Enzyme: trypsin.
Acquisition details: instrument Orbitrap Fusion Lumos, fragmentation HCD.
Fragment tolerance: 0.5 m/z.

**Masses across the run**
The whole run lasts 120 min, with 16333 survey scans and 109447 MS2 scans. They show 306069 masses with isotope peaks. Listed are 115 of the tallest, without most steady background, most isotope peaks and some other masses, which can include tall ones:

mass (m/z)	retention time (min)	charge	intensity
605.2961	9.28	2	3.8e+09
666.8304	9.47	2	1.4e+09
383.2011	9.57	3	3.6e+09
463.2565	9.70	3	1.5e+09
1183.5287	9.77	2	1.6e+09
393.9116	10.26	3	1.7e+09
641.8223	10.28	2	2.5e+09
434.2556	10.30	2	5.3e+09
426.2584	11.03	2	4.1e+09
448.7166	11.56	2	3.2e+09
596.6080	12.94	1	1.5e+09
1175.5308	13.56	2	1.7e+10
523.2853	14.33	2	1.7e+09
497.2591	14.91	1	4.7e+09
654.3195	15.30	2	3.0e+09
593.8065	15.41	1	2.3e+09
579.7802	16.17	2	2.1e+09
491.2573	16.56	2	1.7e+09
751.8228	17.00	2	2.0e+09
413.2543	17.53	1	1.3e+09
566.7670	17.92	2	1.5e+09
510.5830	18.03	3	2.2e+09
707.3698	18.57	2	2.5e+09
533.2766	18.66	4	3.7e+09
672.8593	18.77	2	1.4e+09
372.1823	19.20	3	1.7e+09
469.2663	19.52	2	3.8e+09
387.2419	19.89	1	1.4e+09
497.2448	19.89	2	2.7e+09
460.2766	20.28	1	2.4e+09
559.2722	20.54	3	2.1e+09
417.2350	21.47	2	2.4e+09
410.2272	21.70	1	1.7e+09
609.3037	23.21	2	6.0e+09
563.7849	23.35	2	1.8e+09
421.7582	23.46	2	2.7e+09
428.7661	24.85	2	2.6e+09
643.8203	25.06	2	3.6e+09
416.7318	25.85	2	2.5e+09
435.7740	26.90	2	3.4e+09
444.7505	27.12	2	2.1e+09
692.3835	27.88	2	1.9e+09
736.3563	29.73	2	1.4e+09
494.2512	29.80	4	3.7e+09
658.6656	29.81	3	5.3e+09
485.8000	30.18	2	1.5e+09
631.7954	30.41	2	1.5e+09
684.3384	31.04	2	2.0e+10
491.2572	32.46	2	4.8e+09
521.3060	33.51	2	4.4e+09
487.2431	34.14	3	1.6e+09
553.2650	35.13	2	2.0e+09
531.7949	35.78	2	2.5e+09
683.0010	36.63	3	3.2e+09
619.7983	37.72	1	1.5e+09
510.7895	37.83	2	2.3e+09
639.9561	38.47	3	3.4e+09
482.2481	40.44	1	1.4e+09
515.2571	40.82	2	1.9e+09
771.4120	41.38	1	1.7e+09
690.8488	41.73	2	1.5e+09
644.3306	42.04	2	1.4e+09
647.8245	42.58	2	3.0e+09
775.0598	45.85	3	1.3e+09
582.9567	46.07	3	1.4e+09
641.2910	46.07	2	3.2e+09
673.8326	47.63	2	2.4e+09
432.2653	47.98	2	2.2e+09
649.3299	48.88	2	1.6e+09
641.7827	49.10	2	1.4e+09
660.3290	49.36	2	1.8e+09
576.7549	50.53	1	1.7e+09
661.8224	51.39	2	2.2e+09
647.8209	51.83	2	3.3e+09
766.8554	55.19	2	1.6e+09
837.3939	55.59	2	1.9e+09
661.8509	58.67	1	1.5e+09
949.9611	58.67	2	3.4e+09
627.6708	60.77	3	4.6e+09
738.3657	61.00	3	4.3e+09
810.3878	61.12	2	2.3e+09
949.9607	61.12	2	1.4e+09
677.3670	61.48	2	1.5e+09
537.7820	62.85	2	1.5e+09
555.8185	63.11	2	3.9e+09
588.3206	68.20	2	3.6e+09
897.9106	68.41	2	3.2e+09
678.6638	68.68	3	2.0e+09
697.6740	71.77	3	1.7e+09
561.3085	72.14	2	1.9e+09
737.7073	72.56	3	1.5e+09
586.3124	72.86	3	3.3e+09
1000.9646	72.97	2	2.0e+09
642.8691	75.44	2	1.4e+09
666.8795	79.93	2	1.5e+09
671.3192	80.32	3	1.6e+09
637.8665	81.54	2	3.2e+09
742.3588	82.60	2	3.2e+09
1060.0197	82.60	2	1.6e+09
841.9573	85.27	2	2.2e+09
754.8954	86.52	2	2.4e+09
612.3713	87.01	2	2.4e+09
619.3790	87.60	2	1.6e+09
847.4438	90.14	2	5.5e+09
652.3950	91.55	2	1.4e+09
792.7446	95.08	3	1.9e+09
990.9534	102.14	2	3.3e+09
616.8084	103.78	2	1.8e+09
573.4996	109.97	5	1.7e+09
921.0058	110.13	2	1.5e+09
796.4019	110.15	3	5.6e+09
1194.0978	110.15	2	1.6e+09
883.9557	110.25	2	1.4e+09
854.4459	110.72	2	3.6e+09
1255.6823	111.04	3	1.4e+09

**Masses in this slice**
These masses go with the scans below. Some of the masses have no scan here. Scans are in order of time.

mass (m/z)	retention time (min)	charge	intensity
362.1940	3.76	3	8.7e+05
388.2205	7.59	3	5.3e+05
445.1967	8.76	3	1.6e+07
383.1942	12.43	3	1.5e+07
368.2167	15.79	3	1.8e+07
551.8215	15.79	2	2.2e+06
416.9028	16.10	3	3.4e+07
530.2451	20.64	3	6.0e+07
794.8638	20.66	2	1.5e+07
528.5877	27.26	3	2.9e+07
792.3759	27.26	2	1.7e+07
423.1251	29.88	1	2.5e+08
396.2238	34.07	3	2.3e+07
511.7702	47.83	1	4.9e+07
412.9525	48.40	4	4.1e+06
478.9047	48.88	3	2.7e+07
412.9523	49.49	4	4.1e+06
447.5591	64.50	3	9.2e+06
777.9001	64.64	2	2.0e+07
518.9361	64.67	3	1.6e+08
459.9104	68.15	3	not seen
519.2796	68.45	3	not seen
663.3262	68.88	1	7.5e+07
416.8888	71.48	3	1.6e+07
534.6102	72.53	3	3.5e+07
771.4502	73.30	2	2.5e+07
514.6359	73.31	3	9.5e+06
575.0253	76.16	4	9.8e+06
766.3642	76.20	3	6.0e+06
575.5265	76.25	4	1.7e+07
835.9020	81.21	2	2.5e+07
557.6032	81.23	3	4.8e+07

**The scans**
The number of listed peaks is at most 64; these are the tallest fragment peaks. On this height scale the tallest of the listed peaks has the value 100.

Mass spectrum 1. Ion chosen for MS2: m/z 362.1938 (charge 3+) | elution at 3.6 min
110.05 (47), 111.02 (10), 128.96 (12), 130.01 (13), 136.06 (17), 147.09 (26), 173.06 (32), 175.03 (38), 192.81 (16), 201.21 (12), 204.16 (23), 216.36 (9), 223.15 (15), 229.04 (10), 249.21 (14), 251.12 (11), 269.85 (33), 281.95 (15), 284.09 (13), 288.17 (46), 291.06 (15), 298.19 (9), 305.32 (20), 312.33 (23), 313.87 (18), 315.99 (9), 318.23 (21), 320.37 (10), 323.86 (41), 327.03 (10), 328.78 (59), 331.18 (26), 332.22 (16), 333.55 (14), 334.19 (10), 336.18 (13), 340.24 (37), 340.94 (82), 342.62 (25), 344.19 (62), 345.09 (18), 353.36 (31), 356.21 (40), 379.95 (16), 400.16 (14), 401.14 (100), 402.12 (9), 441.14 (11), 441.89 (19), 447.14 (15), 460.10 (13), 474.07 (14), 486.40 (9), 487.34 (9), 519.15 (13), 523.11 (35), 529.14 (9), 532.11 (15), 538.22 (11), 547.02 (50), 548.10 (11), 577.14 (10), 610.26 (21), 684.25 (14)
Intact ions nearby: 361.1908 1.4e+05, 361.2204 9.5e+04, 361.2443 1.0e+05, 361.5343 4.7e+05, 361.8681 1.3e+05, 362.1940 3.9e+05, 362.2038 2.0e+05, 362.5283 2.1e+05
Likeliest peptide: ISEAHSELAK - secure
Peak labels:
110.05: H immonium
147.09: y1
173.06: a2
269.85: b5²⁺
331.18: y3
342.62: y6²⁺
356.21: precursor-H2O³⁺
401.14: b4
402.12: b4 isotope
460.10: y4
486.40: y9²⁺
538.22: b5
547.02: y5
548.10: y5 isotope
684.25: y6

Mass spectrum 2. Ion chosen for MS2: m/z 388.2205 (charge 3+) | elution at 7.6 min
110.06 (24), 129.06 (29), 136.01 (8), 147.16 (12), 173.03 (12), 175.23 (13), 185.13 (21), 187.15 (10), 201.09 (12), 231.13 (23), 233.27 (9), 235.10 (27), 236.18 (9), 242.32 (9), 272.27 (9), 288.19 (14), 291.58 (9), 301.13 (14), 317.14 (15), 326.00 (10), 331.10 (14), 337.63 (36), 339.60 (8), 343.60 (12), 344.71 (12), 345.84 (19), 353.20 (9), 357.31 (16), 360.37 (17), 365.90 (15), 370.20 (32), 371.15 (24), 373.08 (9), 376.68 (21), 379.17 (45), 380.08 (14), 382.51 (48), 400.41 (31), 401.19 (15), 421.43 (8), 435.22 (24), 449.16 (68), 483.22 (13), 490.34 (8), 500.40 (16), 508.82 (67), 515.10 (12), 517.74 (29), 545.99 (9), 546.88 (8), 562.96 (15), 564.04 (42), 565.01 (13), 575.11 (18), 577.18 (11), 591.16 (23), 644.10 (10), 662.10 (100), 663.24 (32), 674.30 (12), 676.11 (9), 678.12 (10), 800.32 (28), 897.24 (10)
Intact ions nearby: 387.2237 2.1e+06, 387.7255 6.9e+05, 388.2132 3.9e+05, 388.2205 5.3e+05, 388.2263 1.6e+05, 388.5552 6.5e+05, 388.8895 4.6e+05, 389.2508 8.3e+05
Likeliest peptide: KHPHVEFLR - secure
Peak labels:
110.06: H immonium
288.19: y2
382.51: precursor-H2O³⁺
400.41: y6²⁺
435.22: y3
449.16: y7²⁺
508.82: y8-H2O²⁺
517.74: y8²⁺
564.04: y4
565.01: y4 isotope
800.32: y6
897.24: y7

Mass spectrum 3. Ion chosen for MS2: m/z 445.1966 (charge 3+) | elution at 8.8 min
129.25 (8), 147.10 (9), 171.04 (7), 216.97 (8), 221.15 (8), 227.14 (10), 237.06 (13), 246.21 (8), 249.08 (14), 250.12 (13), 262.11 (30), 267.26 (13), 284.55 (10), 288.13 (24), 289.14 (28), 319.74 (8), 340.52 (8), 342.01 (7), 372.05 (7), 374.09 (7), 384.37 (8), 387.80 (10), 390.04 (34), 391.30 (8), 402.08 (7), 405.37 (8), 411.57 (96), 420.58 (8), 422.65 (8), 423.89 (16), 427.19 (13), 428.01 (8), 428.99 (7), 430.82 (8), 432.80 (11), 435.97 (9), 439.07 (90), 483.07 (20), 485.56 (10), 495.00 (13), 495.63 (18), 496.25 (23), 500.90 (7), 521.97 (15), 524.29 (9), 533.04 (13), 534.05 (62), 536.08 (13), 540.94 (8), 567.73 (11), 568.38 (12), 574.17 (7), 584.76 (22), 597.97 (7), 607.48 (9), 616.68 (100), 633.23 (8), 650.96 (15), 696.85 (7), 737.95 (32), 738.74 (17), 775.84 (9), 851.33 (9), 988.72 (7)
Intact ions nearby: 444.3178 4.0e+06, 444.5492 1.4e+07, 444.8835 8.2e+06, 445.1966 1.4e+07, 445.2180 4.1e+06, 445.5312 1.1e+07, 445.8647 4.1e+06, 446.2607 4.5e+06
Likeliest peptide: TPM[+15.9949]HISEMEDK - secure
Peak labels:
147.10: y1
171.04: a2
262.11: y2
342.01: b6²⁺
374.09: y3-NH3
411.57: y10³⁺
439.07: precursor-H2O³⁺
483.07: b4
495.00: y8²⁺
521.97: y4
568.38: y9²⁺
616.68: y10²⁺
650.96: y5
737.95: y6
851.33: y7

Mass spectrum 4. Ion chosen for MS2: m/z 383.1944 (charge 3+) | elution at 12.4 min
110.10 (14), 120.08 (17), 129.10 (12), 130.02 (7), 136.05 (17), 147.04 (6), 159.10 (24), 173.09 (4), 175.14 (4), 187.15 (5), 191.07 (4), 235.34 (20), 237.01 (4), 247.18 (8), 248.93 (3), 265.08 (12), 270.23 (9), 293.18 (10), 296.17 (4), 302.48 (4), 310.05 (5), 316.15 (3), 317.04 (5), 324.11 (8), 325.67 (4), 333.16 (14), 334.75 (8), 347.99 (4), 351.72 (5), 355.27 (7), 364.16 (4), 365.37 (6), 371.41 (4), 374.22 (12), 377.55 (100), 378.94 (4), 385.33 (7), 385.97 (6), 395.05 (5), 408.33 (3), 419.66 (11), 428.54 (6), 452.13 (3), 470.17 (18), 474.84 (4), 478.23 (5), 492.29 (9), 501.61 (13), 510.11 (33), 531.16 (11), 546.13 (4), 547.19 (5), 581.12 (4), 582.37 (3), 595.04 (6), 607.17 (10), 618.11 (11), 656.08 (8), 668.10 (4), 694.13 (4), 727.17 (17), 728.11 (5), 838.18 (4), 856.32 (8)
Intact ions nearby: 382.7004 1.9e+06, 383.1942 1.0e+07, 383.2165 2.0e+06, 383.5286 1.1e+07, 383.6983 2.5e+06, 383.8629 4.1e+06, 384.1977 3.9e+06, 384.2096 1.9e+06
Likeliest peptide: KYEAWHWK - secure
Peak labels:
110.10: H immonium
129.10: y1-H2O
136.05: Y immonium
147.04: y1
159.10: W immonium
333.16: y2
334.75: b7³⁺ or y7-H2O³⁺
364.16: y5²⁺
377.55: precursor-H2O³⁺
419.66: y6-H2O²⁺
452.13: y3-H2O
470.17: y3
492.29: b7-H2O²⁺ or b4
510.11: y7²⁺
727.17: y5
728.11: y5 isotope
856.32: y6

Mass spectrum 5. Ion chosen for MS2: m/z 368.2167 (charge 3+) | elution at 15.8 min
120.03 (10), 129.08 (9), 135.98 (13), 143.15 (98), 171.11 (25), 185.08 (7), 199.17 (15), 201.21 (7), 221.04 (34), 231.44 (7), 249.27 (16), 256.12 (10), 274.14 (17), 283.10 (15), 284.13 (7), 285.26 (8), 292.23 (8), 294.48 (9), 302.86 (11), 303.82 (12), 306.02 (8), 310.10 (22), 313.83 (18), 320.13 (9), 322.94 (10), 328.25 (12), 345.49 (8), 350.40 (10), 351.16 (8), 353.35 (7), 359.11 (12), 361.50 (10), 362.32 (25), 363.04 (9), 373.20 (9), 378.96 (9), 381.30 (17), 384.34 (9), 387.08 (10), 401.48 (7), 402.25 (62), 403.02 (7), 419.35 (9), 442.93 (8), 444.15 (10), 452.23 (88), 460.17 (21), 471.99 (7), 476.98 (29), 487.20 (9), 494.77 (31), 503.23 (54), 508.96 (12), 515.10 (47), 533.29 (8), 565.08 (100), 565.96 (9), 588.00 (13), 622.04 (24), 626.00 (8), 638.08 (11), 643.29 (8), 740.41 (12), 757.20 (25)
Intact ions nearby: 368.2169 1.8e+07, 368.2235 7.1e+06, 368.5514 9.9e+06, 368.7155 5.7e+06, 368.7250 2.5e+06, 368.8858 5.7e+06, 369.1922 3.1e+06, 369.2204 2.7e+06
Likeliest peptide: PTFNQLVRK - secure
Peak labels:
120.03: F immonium
199.17: b2
294.48: b5²⁺
362.32: precursor-H2O³⁺
402.25: y3
460.17: b4
503.23: y8²⁺
515.10: y4
588.00: b5
643.29: y5
757.20: y6

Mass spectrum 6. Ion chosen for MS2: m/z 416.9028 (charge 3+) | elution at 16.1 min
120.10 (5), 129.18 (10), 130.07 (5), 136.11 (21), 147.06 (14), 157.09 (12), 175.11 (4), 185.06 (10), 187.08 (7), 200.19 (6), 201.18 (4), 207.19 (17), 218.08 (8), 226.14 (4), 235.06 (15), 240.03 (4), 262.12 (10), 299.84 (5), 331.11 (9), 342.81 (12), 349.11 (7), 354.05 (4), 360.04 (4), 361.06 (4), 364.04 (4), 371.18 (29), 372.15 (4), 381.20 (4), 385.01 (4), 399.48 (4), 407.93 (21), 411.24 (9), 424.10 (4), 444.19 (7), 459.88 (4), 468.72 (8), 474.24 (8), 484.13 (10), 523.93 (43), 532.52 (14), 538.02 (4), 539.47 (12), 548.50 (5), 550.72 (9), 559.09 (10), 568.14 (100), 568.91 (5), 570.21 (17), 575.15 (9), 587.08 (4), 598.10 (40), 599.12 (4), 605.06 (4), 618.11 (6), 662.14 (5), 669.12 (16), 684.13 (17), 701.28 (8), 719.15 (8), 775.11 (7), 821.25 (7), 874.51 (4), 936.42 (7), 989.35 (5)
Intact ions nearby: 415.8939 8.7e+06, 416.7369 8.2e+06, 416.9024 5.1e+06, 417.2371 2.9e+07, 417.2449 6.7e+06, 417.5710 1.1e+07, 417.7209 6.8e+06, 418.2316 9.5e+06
Likeliest peptide: IAQDHPILVDK - secure
Peak labels:
129.18: y1-H2O
147.06: y1
157.09: a2 or b3²⁺
185.06: b2
262.12: y2
342.81: y6²⁺
361.06: y3
468.72: y8²⁺
474.24: y4
523.93: y9-H2O²⁺
568.14: y10²⁺
662.14: b6
936.42: y8

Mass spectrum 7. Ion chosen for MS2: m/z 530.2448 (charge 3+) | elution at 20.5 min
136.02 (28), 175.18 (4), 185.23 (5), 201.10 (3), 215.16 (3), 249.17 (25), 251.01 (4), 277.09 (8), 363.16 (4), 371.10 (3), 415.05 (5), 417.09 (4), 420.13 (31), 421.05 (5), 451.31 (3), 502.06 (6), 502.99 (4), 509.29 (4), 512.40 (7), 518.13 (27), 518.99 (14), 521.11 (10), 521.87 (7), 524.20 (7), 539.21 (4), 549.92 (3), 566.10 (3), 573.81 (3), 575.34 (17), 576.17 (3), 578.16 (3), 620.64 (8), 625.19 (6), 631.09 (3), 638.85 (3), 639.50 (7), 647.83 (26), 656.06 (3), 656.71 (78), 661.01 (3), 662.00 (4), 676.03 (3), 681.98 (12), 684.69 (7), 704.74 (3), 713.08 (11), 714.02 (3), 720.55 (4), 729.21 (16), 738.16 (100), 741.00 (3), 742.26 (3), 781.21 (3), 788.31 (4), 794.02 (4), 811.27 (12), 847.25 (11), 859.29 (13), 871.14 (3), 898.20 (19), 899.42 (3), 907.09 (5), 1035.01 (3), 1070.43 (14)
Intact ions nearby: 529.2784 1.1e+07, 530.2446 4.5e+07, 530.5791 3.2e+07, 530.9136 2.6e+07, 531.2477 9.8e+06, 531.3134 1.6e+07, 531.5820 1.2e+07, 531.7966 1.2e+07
Likeliest peptide: IYYNHSEYVGGMR - secure
Peak labels:
136.02: Y immonium
175.18: y1
249.17: a2
277.09: b2
363.16: y3
420.13: y4
421.05: y4 isotope
518.13: y9²⁺
575.34: y10²⁺
647.83: y11-H2O²⁺
656.71: y11²⁺
729.21: y12-H2O²⁺
738.16: y12²⁺
811.27: y7
898.20: y8
1070.43: b8

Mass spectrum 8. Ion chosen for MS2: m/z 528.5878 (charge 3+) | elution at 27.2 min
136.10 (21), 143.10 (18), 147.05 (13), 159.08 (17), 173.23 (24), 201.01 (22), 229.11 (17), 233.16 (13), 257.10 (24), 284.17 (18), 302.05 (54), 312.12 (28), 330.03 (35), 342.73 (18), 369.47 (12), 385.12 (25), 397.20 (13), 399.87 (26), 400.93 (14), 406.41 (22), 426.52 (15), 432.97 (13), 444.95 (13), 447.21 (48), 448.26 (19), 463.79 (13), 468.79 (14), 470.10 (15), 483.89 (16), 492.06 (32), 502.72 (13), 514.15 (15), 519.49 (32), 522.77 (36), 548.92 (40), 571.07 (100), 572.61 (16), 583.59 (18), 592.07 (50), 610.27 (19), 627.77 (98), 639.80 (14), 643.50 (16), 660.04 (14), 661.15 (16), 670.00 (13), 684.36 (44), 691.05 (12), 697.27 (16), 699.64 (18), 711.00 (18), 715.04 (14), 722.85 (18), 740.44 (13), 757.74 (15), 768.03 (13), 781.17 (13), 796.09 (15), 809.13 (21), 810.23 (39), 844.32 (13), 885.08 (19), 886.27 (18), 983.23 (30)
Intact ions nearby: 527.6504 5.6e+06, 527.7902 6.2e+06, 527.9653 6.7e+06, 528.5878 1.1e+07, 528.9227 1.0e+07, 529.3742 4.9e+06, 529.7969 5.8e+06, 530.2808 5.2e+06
Likeliest peptide: C[+125.0477]TASLGGANLGETHK - secure
Peak labels:
147.05: y1
201.01: a1 or b3²⁺
284.17: y2
302.05: a2
312.12: b2-H2O
330.03: b2
342.73: y6²⁺
385.12: y3
399.87: y7²⁺
463.79: y9²⁺
470.10: b4-H2O
492.06: y10²⁺
514.15: y4
522.77: precursor-H2O³⁺
548.92: y11²⁺
571.07: y5
592.07: y12²⁺
627.77: y13²⁺
684.36: y6
715.04: b7
983.23: y10

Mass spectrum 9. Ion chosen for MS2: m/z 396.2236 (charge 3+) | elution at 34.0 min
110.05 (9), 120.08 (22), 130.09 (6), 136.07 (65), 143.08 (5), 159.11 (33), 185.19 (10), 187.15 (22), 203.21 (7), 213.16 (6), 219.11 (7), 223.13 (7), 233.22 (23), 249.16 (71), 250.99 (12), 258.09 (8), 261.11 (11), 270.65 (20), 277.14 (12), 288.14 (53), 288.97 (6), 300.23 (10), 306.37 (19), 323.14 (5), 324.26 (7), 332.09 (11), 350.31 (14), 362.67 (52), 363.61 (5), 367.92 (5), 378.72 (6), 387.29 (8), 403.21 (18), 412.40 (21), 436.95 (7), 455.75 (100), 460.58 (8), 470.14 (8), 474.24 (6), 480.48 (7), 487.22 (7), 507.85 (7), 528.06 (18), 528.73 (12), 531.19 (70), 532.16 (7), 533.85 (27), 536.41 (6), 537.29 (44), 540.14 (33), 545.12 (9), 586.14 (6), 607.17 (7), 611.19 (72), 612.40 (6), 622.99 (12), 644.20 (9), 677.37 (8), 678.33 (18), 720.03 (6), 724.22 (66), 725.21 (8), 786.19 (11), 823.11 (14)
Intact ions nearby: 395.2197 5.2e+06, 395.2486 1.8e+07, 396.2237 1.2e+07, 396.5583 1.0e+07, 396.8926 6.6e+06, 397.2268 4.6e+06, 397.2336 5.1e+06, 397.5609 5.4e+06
Likeliest peptide: LYSVIAHDLR - secure
Peak labels:
110.05: H immonium
136.07: Y immonium
249.16: a2
270.65: y4²⁺
277.14: b2
288.14: y2
306.37: y5²⁺
324.26: b6²⁺
362.67: y6²⁺
403.21: y3
412.40: y7²⁺
455.75: y8²⁺
537.29: y9²⁺
540.14: y4
611.19: y5
724.22: y6
725.21: y6 isotope

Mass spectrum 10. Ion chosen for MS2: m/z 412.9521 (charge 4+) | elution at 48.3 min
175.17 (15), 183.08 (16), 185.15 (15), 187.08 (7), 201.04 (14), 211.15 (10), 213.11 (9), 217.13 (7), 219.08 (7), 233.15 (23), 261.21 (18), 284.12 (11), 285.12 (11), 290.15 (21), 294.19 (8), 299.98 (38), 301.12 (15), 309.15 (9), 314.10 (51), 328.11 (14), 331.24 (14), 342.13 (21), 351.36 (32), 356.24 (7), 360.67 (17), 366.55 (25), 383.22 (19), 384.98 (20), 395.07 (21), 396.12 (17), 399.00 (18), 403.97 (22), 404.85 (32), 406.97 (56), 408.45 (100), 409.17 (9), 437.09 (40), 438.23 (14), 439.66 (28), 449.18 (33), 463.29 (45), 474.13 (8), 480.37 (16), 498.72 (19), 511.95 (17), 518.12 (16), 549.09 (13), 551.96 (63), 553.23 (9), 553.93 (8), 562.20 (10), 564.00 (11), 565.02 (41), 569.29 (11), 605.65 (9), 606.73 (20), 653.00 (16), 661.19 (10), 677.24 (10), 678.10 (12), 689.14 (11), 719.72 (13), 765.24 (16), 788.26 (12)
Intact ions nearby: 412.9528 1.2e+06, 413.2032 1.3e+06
Likeliest peptide: PLC[+125.0477]IHVHATDFDR - secure
Peak labels:
175.17: y1
183.08: a2
211.15: b2
219.08: y3²⁺
290.15: y2
404.85: b10³⁺
408.45: precursor-H2O⁴⁺
437.09: y3
438.23: y3 isotope
463.29: b7²⁺
498.72: b8²⁺
549.09: y9²⁺ or b9²⁺
551.96: y4
605.65: y10²⁺
606.73: b10²⁺
653.00: y5
689.14: b5
719.72: y11²⁺
788.26: b6

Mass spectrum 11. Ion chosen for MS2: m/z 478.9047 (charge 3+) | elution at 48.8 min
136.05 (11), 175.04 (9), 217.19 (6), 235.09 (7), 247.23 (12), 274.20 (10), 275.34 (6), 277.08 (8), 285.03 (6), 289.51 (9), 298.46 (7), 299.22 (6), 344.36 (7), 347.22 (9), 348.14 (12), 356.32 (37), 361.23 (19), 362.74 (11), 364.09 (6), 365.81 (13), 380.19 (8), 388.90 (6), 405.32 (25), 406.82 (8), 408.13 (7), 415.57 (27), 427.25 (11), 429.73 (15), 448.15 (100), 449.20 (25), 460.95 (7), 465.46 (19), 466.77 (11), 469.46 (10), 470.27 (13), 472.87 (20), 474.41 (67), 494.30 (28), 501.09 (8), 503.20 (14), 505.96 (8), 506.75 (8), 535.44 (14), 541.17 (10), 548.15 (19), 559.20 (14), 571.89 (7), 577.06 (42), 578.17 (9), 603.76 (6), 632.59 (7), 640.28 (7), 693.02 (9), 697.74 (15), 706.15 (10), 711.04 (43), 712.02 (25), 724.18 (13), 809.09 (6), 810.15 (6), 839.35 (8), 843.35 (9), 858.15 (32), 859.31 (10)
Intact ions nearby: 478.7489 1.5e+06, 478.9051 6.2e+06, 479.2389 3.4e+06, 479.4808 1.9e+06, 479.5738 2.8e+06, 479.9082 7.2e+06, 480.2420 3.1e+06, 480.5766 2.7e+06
Likeliest peptide: PIHFTDFESSVR - secure
Peak labels:
175.04: y1
274.20: y2
298.46: b5²⁺
347.22: b6-H2O²⁺
348.14: b3
356.32: b6²⁺
361.23: y3
362.74: y6²⁺
429.73: b7²⁺
448.15: y4
449.20: y4 isotope
472.87: precursor-H2O³⁺
494.30: b8²⁺
559.20: y5-H2O
577.06: y5
603.76: y10-H2O²⁺
711.04: b6
712.02: b6 isotope
724.18: y6
839.35: y7
858.15: b7
859.31: b7 isotope

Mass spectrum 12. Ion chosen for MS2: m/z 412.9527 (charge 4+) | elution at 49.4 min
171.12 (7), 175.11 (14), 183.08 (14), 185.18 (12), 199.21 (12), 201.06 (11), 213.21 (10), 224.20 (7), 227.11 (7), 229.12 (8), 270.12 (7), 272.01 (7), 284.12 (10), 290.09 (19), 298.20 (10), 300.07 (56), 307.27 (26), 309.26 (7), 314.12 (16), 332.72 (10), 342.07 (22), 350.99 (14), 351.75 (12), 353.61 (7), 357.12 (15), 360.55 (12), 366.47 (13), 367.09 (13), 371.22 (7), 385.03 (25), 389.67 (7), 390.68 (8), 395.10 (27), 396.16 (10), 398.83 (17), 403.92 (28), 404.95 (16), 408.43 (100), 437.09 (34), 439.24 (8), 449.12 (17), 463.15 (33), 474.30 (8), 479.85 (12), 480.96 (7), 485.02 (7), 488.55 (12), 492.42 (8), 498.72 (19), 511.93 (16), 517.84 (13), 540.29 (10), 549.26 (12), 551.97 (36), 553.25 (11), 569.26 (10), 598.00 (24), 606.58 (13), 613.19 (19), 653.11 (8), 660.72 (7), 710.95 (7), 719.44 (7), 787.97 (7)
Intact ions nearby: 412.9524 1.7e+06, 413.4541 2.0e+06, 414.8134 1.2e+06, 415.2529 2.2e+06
Same precursor as scan 10. The peaks in common include scan 10's b7²⁺, b8²⁺, y1, y2, y3, y4 and y5.
Likeliest peptide: PLC[+125.0477]IHVHATDFDR - secure
Peak labels:
175.11: y1
183.08: a2
272.01: y2-H2O
290.09: y2
353.61: y6-H2O²⁺
408.43: precursor-H2O⁴⁺
437.09: y3
439.24: b3
463.15: b7²⁺
498.72: b8²⁺
540.29: b9-H2O²⁺ or y9-H2O²⁺
549.26: y9²⁺ or b9²⁺
551.97: y4
653.11: y5

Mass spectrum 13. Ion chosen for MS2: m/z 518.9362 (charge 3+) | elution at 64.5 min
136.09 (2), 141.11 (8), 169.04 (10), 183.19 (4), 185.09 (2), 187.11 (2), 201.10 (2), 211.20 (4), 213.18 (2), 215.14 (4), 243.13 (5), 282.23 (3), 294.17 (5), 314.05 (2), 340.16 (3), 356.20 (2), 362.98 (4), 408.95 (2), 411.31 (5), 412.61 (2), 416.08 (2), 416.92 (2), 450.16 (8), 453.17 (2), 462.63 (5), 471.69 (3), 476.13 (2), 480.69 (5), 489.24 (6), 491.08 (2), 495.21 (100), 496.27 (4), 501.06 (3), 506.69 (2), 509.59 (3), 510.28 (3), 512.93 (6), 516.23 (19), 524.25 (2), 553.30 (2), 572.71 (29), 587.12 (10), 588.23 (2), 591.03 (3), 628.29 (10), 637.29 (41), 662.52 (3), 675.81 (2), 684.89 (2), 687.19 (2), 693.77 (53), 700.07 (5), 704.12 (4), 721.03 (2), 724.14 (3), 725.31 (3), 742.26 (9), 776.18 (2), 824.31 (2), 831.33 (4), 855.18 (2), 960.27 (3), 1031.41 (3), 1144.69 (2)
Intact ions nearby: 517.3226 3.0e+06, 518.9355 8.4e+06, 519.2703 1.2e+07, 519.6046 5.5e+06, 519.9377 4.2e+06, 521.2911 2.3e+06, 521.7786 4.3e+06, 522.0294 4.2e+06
Likeliest peptide: APLELAEMLHSTSR - secure
Peak labels:
141.11: a2
169.04: b2
282.23: b3
294.17: y5²⁺
411.31: b4
416.08: y7²⁺
450.16: y4
480.69: y8²⁺
495.21: y13³⁺
516.23: y9²⁺
524.25: b5
553.30: b10²⁺
572.71: y10²⁺
587.12: y5
588.23: y5 isotope
628.29: y11-H2O²⁺
637.29: y11²⁺
693.77: y12²⁺
742.26: y13²⁺
831.33: y7
960.27: y8
1031.41: y9

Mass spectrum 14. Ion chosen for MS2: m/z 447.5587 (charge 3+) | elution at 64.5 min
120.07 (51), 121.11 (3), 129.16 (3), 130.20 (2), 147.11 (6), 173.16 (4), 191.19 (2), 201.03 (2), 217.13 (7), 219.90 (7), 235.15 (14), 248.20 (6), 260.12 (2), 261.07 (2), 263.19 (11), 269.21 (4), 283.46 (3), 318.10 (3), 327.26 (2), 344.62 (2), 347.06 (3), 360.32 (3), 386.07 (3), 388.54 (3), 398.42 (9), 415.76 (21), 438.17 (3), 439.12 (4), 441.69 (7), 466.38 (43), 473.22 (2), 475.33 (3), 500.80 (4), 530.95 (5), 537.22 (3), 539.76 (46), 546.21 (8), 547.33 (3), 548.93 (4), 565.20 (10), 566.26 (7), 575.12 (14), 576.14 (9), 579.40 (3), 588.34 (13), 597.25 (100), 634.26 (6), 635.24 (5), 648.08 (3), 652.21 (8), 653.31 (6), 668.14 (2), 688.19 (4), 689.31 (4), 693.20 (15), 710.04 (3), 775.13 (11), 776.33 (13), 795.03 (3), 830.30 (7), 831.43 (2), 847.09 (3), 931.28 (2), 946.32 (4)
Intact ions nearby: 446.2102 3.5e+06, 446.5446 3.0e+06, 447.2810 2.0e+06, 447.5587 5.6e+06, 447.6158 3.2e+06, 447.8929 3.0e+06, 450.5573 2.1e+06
Likeliest peptide: FDFTHFAQVTK - secure
Peak labels:
120.07: F immonium
147.11: y1
235.15: a2
248.20: y2
263.19: b2
398.42: b6²⁺
415.76: y7²⁺
466.38: y8²⁺
475.33: y4
539.76: y9²⁺
546.21: y5
588.34: y10-H2O²⁺
597.25: y10²⁺
648.08: b5
693.20: y6
830.30: y7
831.43: y7 isotope

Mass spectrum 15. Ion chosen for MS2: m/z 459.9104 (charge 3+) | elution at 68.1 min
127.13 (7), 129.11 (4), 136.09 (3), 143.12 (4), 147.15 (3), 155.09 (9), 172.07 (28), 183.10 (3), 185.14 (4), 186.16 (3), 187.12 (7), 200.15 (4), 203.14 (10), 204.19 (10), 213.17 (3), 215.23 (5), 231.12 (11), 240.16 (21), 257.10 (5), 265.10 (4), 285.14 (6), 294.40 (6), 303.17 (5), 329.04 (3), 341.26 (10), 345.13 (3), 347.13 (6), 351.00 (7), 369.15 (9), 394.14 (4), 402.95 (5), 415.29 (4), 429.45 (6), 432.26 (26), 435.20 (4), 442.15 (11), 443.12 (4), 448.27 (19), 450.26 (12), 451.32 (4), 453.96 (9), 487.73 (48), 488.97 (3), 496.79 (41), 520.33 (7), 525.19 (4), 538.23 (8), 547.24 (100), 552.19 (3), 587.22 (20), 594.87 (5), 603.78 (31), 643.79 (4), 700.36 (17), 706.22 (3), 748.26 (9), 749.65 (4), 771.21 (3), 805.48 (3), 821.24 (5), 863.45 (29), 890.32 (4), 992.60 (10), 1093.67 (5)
Likeliest peptide: GNITEYLHFVGK - secure
Peak labels:
129.11: y1-H2O
136.09: Y immonium
147.15: y1
155.09: b2-NH3
172.07: b2
187.12: y2-NH3
204.19: y2
257.10: a3
303.17: y3
369.15: b4-NH3
432.26: y7²⁺ or y4-H2O
450.26: y4
451.32: y4 isotope
453.96: precursor-H2O³⁺
487.73: y8-H2O²⁺
496.79: y8²⁺
547.24: y9²⁺
587.22: y5
603.78: y10²⁺
700.36: y6
863.45: y7
992.60: y8
1093.67: y9

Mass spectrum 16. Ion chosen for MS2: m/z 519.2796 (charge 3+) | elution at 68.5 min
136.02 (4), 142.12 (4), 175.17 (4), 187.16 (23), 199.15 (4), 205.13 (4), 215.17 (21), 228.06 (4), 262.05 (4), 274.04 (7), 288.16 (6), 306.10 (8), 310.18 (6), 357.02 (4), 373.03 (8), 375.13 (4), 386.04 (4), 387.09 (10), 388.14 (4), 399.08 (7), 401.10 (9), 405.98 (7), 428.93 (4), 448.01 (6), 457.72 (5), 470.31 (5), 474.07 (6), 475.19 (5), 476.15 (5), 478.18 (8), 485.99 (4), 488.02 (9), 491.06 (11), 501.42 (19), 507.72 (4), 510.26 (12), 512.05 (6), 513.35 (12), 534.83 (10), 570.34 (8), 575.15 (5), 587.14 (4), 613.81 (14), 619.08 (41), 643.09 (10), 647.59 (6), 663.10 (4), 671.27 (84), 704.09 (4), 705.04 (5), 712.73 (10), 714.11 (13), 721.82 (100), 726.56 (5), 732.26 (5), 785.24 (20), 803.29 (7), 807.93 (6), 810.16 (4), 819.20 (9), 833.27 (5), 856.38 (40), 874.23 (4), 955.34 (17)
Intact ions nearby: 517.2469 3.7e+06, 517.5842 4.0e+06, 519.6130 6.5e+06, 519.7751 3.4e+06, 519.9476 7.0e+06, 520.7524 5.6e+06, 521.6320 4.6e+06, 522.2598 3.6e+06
Likeliest peptide: ITDSALVAAAMLSHR - secure
Peak labels:
187.16: a2
215.17: b2
478.18: y9²⁺
488.02: b5
512.05: y4
513.35: precursor-H2O³⁺
534.83: y10²⁺
570.34: y11²⁺ or b12-H2O²⁺
613.81: y12²⁺ or b13-H2O²⁺
643.09: y5
671.27: y13²⁺
712.73: y14-H2O²⁺
714.11: y6
721.82: y14²⁺
785.24: y7
856.38: y8
955.34: y9

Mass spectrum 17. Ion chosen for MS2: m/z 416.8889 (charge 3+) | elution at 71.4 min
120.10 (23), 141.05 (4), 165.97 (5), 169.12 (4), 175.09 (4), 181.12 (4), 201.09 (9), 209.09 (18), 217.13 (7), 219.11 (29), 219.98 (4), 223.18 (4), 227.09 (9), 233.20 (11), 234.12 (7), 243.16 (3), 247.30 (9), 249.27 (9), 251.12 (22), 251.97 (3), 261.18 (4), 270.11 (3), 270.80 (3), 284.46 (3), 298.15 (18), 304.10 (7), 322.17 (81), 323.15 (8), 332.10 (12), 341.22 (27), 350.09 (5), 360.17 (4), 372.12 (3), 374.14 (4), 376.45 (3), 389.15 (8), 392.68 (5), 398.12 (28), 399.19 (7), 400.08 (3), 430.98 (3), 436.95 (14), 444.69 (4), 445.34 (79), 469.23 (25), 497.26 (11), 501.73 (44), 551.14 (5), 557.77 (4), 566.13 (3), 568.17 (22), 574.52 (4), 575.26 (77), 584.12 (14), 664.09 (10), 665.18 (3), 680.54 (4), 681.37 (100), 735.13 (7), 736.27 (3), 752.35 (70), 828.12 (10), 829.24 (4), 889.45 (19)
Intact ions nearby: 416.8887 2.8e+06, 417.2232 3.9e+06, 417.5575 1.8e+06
Likeliest peptide: VFIHAPFDFR - secure
Peak labels:
120.10: F immonium
175.09: y1
219.11: a2 or y3²⁺
247.30: b2
249.27: b4²⁺
322.17: y2
332.10: a3 or y5-H2O²⁺
341.22: y5²⁺
360.17: b3
436.95: y3 or y7-NH3²⁺
445.34: y7²⁺
469.23: a4
497.26: b4
501.73: y8²⁺
568.17: b5
575.26: y9²⁺
584.12: y4
681.37: y5
752.35: y6
889.45: y7

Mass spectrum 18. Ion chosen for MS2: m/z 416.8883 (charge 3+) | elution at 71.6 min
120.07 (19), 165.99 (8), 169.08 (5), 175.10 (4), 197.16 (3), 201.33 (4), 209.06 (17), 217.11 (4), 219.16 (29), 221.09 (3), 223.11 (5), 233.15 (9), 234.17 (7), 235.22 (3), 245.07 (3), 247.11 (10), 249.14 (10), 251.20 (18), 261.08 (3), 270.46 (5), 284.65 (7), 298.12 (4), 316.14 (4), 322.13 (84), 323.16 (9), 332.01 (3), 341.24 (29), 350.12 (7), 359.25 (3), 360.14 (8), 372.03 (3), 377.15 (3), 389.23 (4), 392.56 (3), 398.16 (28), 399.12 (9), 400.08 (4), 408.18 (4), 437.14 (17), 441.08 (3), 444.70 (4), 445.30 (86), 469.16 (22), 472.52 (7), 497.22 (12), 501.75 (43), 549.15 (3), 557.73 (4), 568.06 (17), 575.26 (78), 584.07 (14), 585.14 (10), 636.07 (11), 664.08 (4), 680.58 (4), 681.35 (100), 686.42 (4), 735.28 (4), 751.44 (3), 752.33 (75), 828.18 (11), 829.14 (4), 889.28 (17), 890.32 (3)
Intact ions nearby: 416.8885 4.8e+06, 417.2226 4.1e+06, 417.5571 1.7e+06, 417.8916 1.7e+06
Same precursor as scan 17 and at about the same time. Shared peaks include scan 17's y2, y5, y5²⁺, y6, y7, y7²⁺, y8²⁺ and y9²⁺.
Likeliest peptide: VFIHAPFDFR - secure
Peak labels:
120.07: F immonium
175.10: y1
219.16: y3²⁺ or a2
247.11: b2
249.14: b4²⁺
284.65: b5²⁺
322.13: y2
341.24: y5²⁺
360.14: b3
398.16: b7-H2O²⁺ or b7-NH3²⁺
437.14: y3
445.30: y7²⁺
497.22: b4
501.75: y8²⁺
575.26: y9²⁺
681.35: y5
735.28: y6-NH3
752.33: y6
889.28: y7
890.32: y7 isotope

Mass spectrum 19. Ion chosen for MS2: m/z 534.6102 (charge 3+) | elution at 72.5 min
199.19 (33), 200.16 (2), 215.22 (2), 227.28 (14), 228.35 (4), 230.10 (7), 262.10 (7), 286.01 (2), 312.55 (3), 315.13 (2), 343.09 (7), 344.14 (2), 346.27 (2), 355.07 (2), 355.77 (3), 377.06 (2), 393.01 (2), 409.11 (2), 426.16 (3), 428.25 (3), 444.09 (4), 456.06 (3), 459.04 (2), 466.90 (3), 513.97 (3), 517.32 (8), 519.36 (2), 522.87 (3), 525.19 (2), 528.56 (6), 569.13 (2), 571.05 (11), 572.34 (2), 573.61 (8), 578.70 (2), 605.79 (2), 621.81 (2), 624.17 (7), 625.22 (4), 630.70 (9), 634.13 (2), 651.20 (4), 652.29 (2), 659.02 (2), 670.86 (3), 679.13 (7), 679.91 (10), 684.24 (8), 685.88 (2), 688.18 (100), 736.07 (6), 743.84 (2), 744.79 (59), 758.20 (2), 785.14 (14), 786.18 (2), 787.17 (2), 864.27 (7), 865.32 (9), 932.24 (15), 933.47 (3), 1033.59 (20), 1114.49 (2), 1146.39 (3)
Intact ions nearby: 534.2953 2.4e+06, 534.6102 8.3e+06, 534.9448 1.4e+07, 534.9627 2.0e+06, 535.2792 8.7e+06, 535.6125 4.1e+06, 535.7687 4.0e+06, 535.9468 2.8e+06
Likeliest peptide: ILDNLTFTLGHDDK - secure
Peak labels:
199.19: a2
227.28: b2
262.10: y2
377.06: y3
456.06: b4
466.90: y8²⁺
517.32: y9²⁺
569.13: b5
571.05: y5
573.61: y10²⁺
630.70: y11²⁺
670.86: b12²⁺
684.24: y6
688.18: y12²⁺
744.79: y13²⁺
785.14: y7
786.18: y7 isotope
932.24: y8
1033.59: y9
1146.39: y10

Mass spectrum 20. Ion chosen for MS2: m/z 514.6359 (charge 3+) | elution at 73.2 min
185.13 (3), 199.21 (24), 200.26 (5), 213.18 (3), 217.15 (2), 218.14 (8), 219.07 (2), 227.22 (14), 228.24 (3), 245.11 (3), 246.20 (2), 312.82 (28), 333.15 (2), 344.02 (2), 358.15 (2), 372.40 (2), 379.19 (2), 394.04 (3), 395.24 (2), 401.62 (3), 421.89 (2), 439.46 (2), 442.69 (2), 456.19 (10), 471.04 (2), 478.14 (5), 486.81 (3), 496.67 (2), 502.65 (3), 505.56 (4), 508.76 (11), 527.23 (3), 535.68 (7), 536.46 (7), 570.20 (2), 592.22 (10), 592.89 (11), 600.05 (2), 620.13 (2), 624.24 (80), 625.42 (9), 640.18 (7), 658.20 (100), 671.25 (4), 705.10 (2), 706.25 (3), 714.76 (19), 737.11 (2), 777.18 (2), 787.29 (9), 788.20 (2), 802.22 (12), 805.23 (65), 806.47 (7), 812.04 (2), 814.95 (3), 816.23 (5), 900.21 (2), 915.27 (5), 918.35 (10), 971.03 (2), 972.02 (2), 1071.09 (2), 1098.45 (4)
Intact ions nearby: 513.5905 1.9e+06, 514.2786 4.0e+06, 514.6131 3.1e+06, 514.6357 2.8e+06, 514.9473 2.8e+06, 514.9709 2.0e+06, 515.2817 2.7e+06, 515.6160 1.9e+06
Likeliest peptide: KLEEASFIPAPLVK - secure
Peak labels:
312.82: y6²⁺
394.04: b7-H2O²⁺
456.19: y4
527.23: y5
592.22: b11²⁺
624.24: y6
625.42: y6 isotope
658.20: b6
787.29: b7-H2O
788.20: b7-H2O isotope
805.23: b7
918.35: b8

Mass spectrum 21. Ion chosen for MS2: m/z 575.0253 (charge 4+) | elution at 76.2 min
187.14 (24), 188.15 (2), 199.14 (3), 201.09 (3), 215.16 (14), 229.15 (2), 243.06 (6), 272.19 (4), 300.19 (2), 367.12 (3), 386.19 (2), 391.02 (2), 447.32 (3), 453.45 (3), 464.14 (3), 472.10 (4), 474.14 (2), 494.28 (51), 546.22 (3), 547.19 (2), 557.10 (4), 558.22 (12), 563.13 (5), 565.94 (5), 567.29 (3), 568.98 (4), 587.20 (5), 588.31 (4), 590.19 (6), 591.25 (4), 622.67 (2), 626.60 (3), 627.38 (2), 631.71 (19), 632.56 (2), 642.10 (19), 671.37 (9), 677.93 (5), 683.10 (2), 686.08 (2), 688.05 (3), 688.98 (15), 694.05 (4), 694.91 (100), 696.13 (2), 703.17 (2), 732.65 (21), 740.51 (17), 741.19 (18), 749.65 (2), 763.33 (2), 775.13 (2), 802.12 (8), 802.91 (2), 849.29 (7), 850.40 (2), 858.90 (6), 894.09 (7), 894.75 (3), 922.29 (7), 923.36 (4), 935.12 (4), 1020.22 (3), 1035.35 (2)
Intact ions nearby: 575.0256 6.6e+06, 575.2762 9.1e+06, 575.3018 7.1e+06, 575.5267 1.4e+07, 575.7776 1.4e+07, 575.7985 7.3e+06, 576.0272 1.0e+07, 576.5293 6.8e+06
Likeliest peptide: TLASHALC[+125.0477]IFGDHQDVMSAR - secure
Peak labels:
187.14: a2 or b4²⁺
215.16: b2
464.14: y4
558.22: y10²⁺
631.71: y11²⁺
671.37: y17³⁺
694.91: y18³⁺
732.65: y19³⁺
922.29: b8
923.36: b8 isotope

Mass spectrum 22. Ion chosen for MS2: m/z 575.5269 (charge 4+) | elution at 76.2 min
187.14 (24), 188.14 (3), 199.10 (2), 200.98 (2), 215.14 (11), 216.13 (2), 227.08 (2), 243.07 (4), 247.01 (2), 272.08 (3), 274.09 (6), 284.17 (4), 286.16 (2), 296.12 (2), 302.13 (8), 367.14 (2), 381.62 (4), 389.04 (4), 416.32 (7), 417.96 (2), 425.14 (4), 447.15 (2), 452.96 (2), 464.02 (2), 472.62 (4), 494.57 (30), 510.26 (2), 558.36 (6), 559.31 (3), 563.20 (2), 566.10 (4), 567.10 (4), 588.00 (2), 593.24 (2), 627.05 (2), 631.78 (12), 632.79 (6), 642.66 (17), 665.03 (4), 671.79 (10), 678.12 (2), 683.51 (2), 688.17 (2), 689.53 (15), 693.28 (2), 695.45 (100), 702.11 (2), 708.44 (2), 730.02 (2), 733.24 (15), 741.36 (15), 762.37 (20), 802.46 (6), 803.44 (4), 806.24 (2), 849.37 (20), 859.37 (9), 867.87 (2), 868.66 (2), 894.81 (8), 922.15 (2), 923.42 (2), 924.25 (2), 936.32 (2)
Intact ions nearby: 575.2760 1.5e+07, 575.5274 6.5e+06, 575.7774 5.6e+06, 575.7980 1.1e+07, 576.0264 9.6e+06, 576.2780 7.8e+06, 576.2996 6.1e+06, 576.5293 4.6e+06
Likeliest peptide: TLASHALC[+125.0477]IFGDHQDVMSAR picked at isotope +2 - secure
Peak labels:
187.14: a2 or b4²⁺
215.14: b2
558.36: y10²⁺
631.78: y11²⁺
642.66: y16³⁺
695.45: y18³⁺
802.46: y13²⁺
867.87: b15²⁺
894.81: y15²⁺

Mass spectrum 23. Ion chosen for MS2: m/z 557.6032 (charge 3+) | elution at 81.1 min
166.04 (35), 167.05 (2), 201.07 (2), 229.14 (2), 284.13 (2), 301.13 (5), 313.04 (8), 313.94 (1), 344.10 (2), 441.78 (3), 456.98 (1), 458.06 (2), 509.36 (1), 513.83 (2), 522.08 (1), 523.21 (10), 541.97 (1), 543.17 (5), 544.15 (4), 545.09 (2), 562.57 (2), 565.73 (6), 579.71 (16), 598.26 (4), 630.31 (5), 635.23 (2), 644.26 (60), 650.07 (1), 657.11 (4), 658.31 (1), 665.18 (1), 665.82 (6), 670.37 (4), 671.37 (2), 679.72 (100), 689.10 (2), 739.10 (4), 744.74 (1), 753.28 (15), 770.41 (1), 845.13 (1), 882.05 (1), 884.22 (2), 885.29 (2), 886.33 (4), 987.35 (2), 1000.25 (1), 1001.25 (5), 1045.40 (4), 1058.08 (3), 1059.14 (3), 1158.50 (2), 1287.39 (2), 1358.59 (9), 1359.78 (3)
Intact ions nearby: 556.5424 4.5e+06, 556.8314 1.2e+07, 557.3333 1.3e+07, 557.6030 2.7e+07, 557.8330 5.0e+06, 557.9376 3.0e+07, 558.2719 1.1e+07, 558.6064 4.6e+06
Likeliest peptide: YHNVRPDYIEAFF - secure
Peak labels:
166.04: y1
301.13: b2
313.04: y2
441.78: b7²⁺
523.21: b8²⁺
579.71: b9²⁺ or y9²⁺
644.26: b10²⁺
670.37: b5
671.37: b5 isotope
679.72: b11²⁺
753.28: b12²⁺
886.33: y7-H2O
1001.25: y8
1045.40: b8
1158.50: b9
1287.39: b10
1358.59: b11
1359.78: b11 isotope

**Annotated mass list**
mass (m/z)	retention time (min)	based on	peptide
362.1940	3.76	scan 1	ISEAHSELAK
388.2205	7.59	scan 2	KHPHVEFLR
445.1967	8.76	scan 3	TPM[+15.9949]HISEMEDK
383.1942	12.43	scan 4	KYEAWHWK
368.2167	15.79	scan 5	PTFNQLVRK
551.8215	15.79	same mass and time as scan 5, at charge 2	PTFNQLVRK
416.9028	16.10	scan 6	IAQDHPILVDK
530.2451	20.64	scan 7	IYYNHSEYVGGMR
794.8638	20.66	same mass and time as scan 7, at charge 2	IYYNHSEYVGGMR
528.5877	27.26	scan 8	C[+125.0477]TASLGGANLGETHK
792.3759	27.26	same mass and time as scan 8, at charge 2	C[+125.0477]TASLGGANLGETHK
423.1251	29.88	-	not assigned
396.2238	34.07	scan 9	LYSVIAHDLR
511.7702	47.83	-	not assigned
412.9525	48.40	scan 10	PLC[+125.0477]IHVHATDFDR
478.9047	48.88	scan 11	PIHFTDFESSVR
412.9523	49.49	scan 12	PLC[+125.0477]IHVHATDFDR
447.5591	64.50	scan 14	FDFTHFAQVTK
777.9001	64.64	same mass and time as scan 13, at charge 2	APLELAEMLHSTSR
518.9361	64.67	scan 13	APLELAEMLHSTSR
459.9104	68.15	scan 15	GNITEYLHFVGK
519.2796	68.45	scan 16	ITDSALVAAAMLSHR
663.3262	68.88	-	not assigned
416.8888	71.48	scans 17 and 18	VFIHAPFDFR
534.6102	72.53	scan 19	ILDNLTFTLGHDDK
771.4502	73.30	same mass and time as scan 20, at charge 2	KLEEASFIPAPLVK
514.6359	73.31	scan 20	KLEEASFIPAPLVK
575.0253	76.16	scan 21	TLASHALC[+125.0477]IFGDHQDVMSAR
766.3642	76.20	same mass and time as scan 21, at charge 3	TLASHALC[+125.0477]IFGDHQDVMSAR
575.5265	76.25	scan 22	TLASHALC[+125.0477]IFGDHQDVMSAR picked at isotope +2
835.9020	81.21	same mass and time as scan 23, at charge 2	YHNVRPDYIEAFF
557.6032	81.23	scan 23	YHNVRPDYIEAFF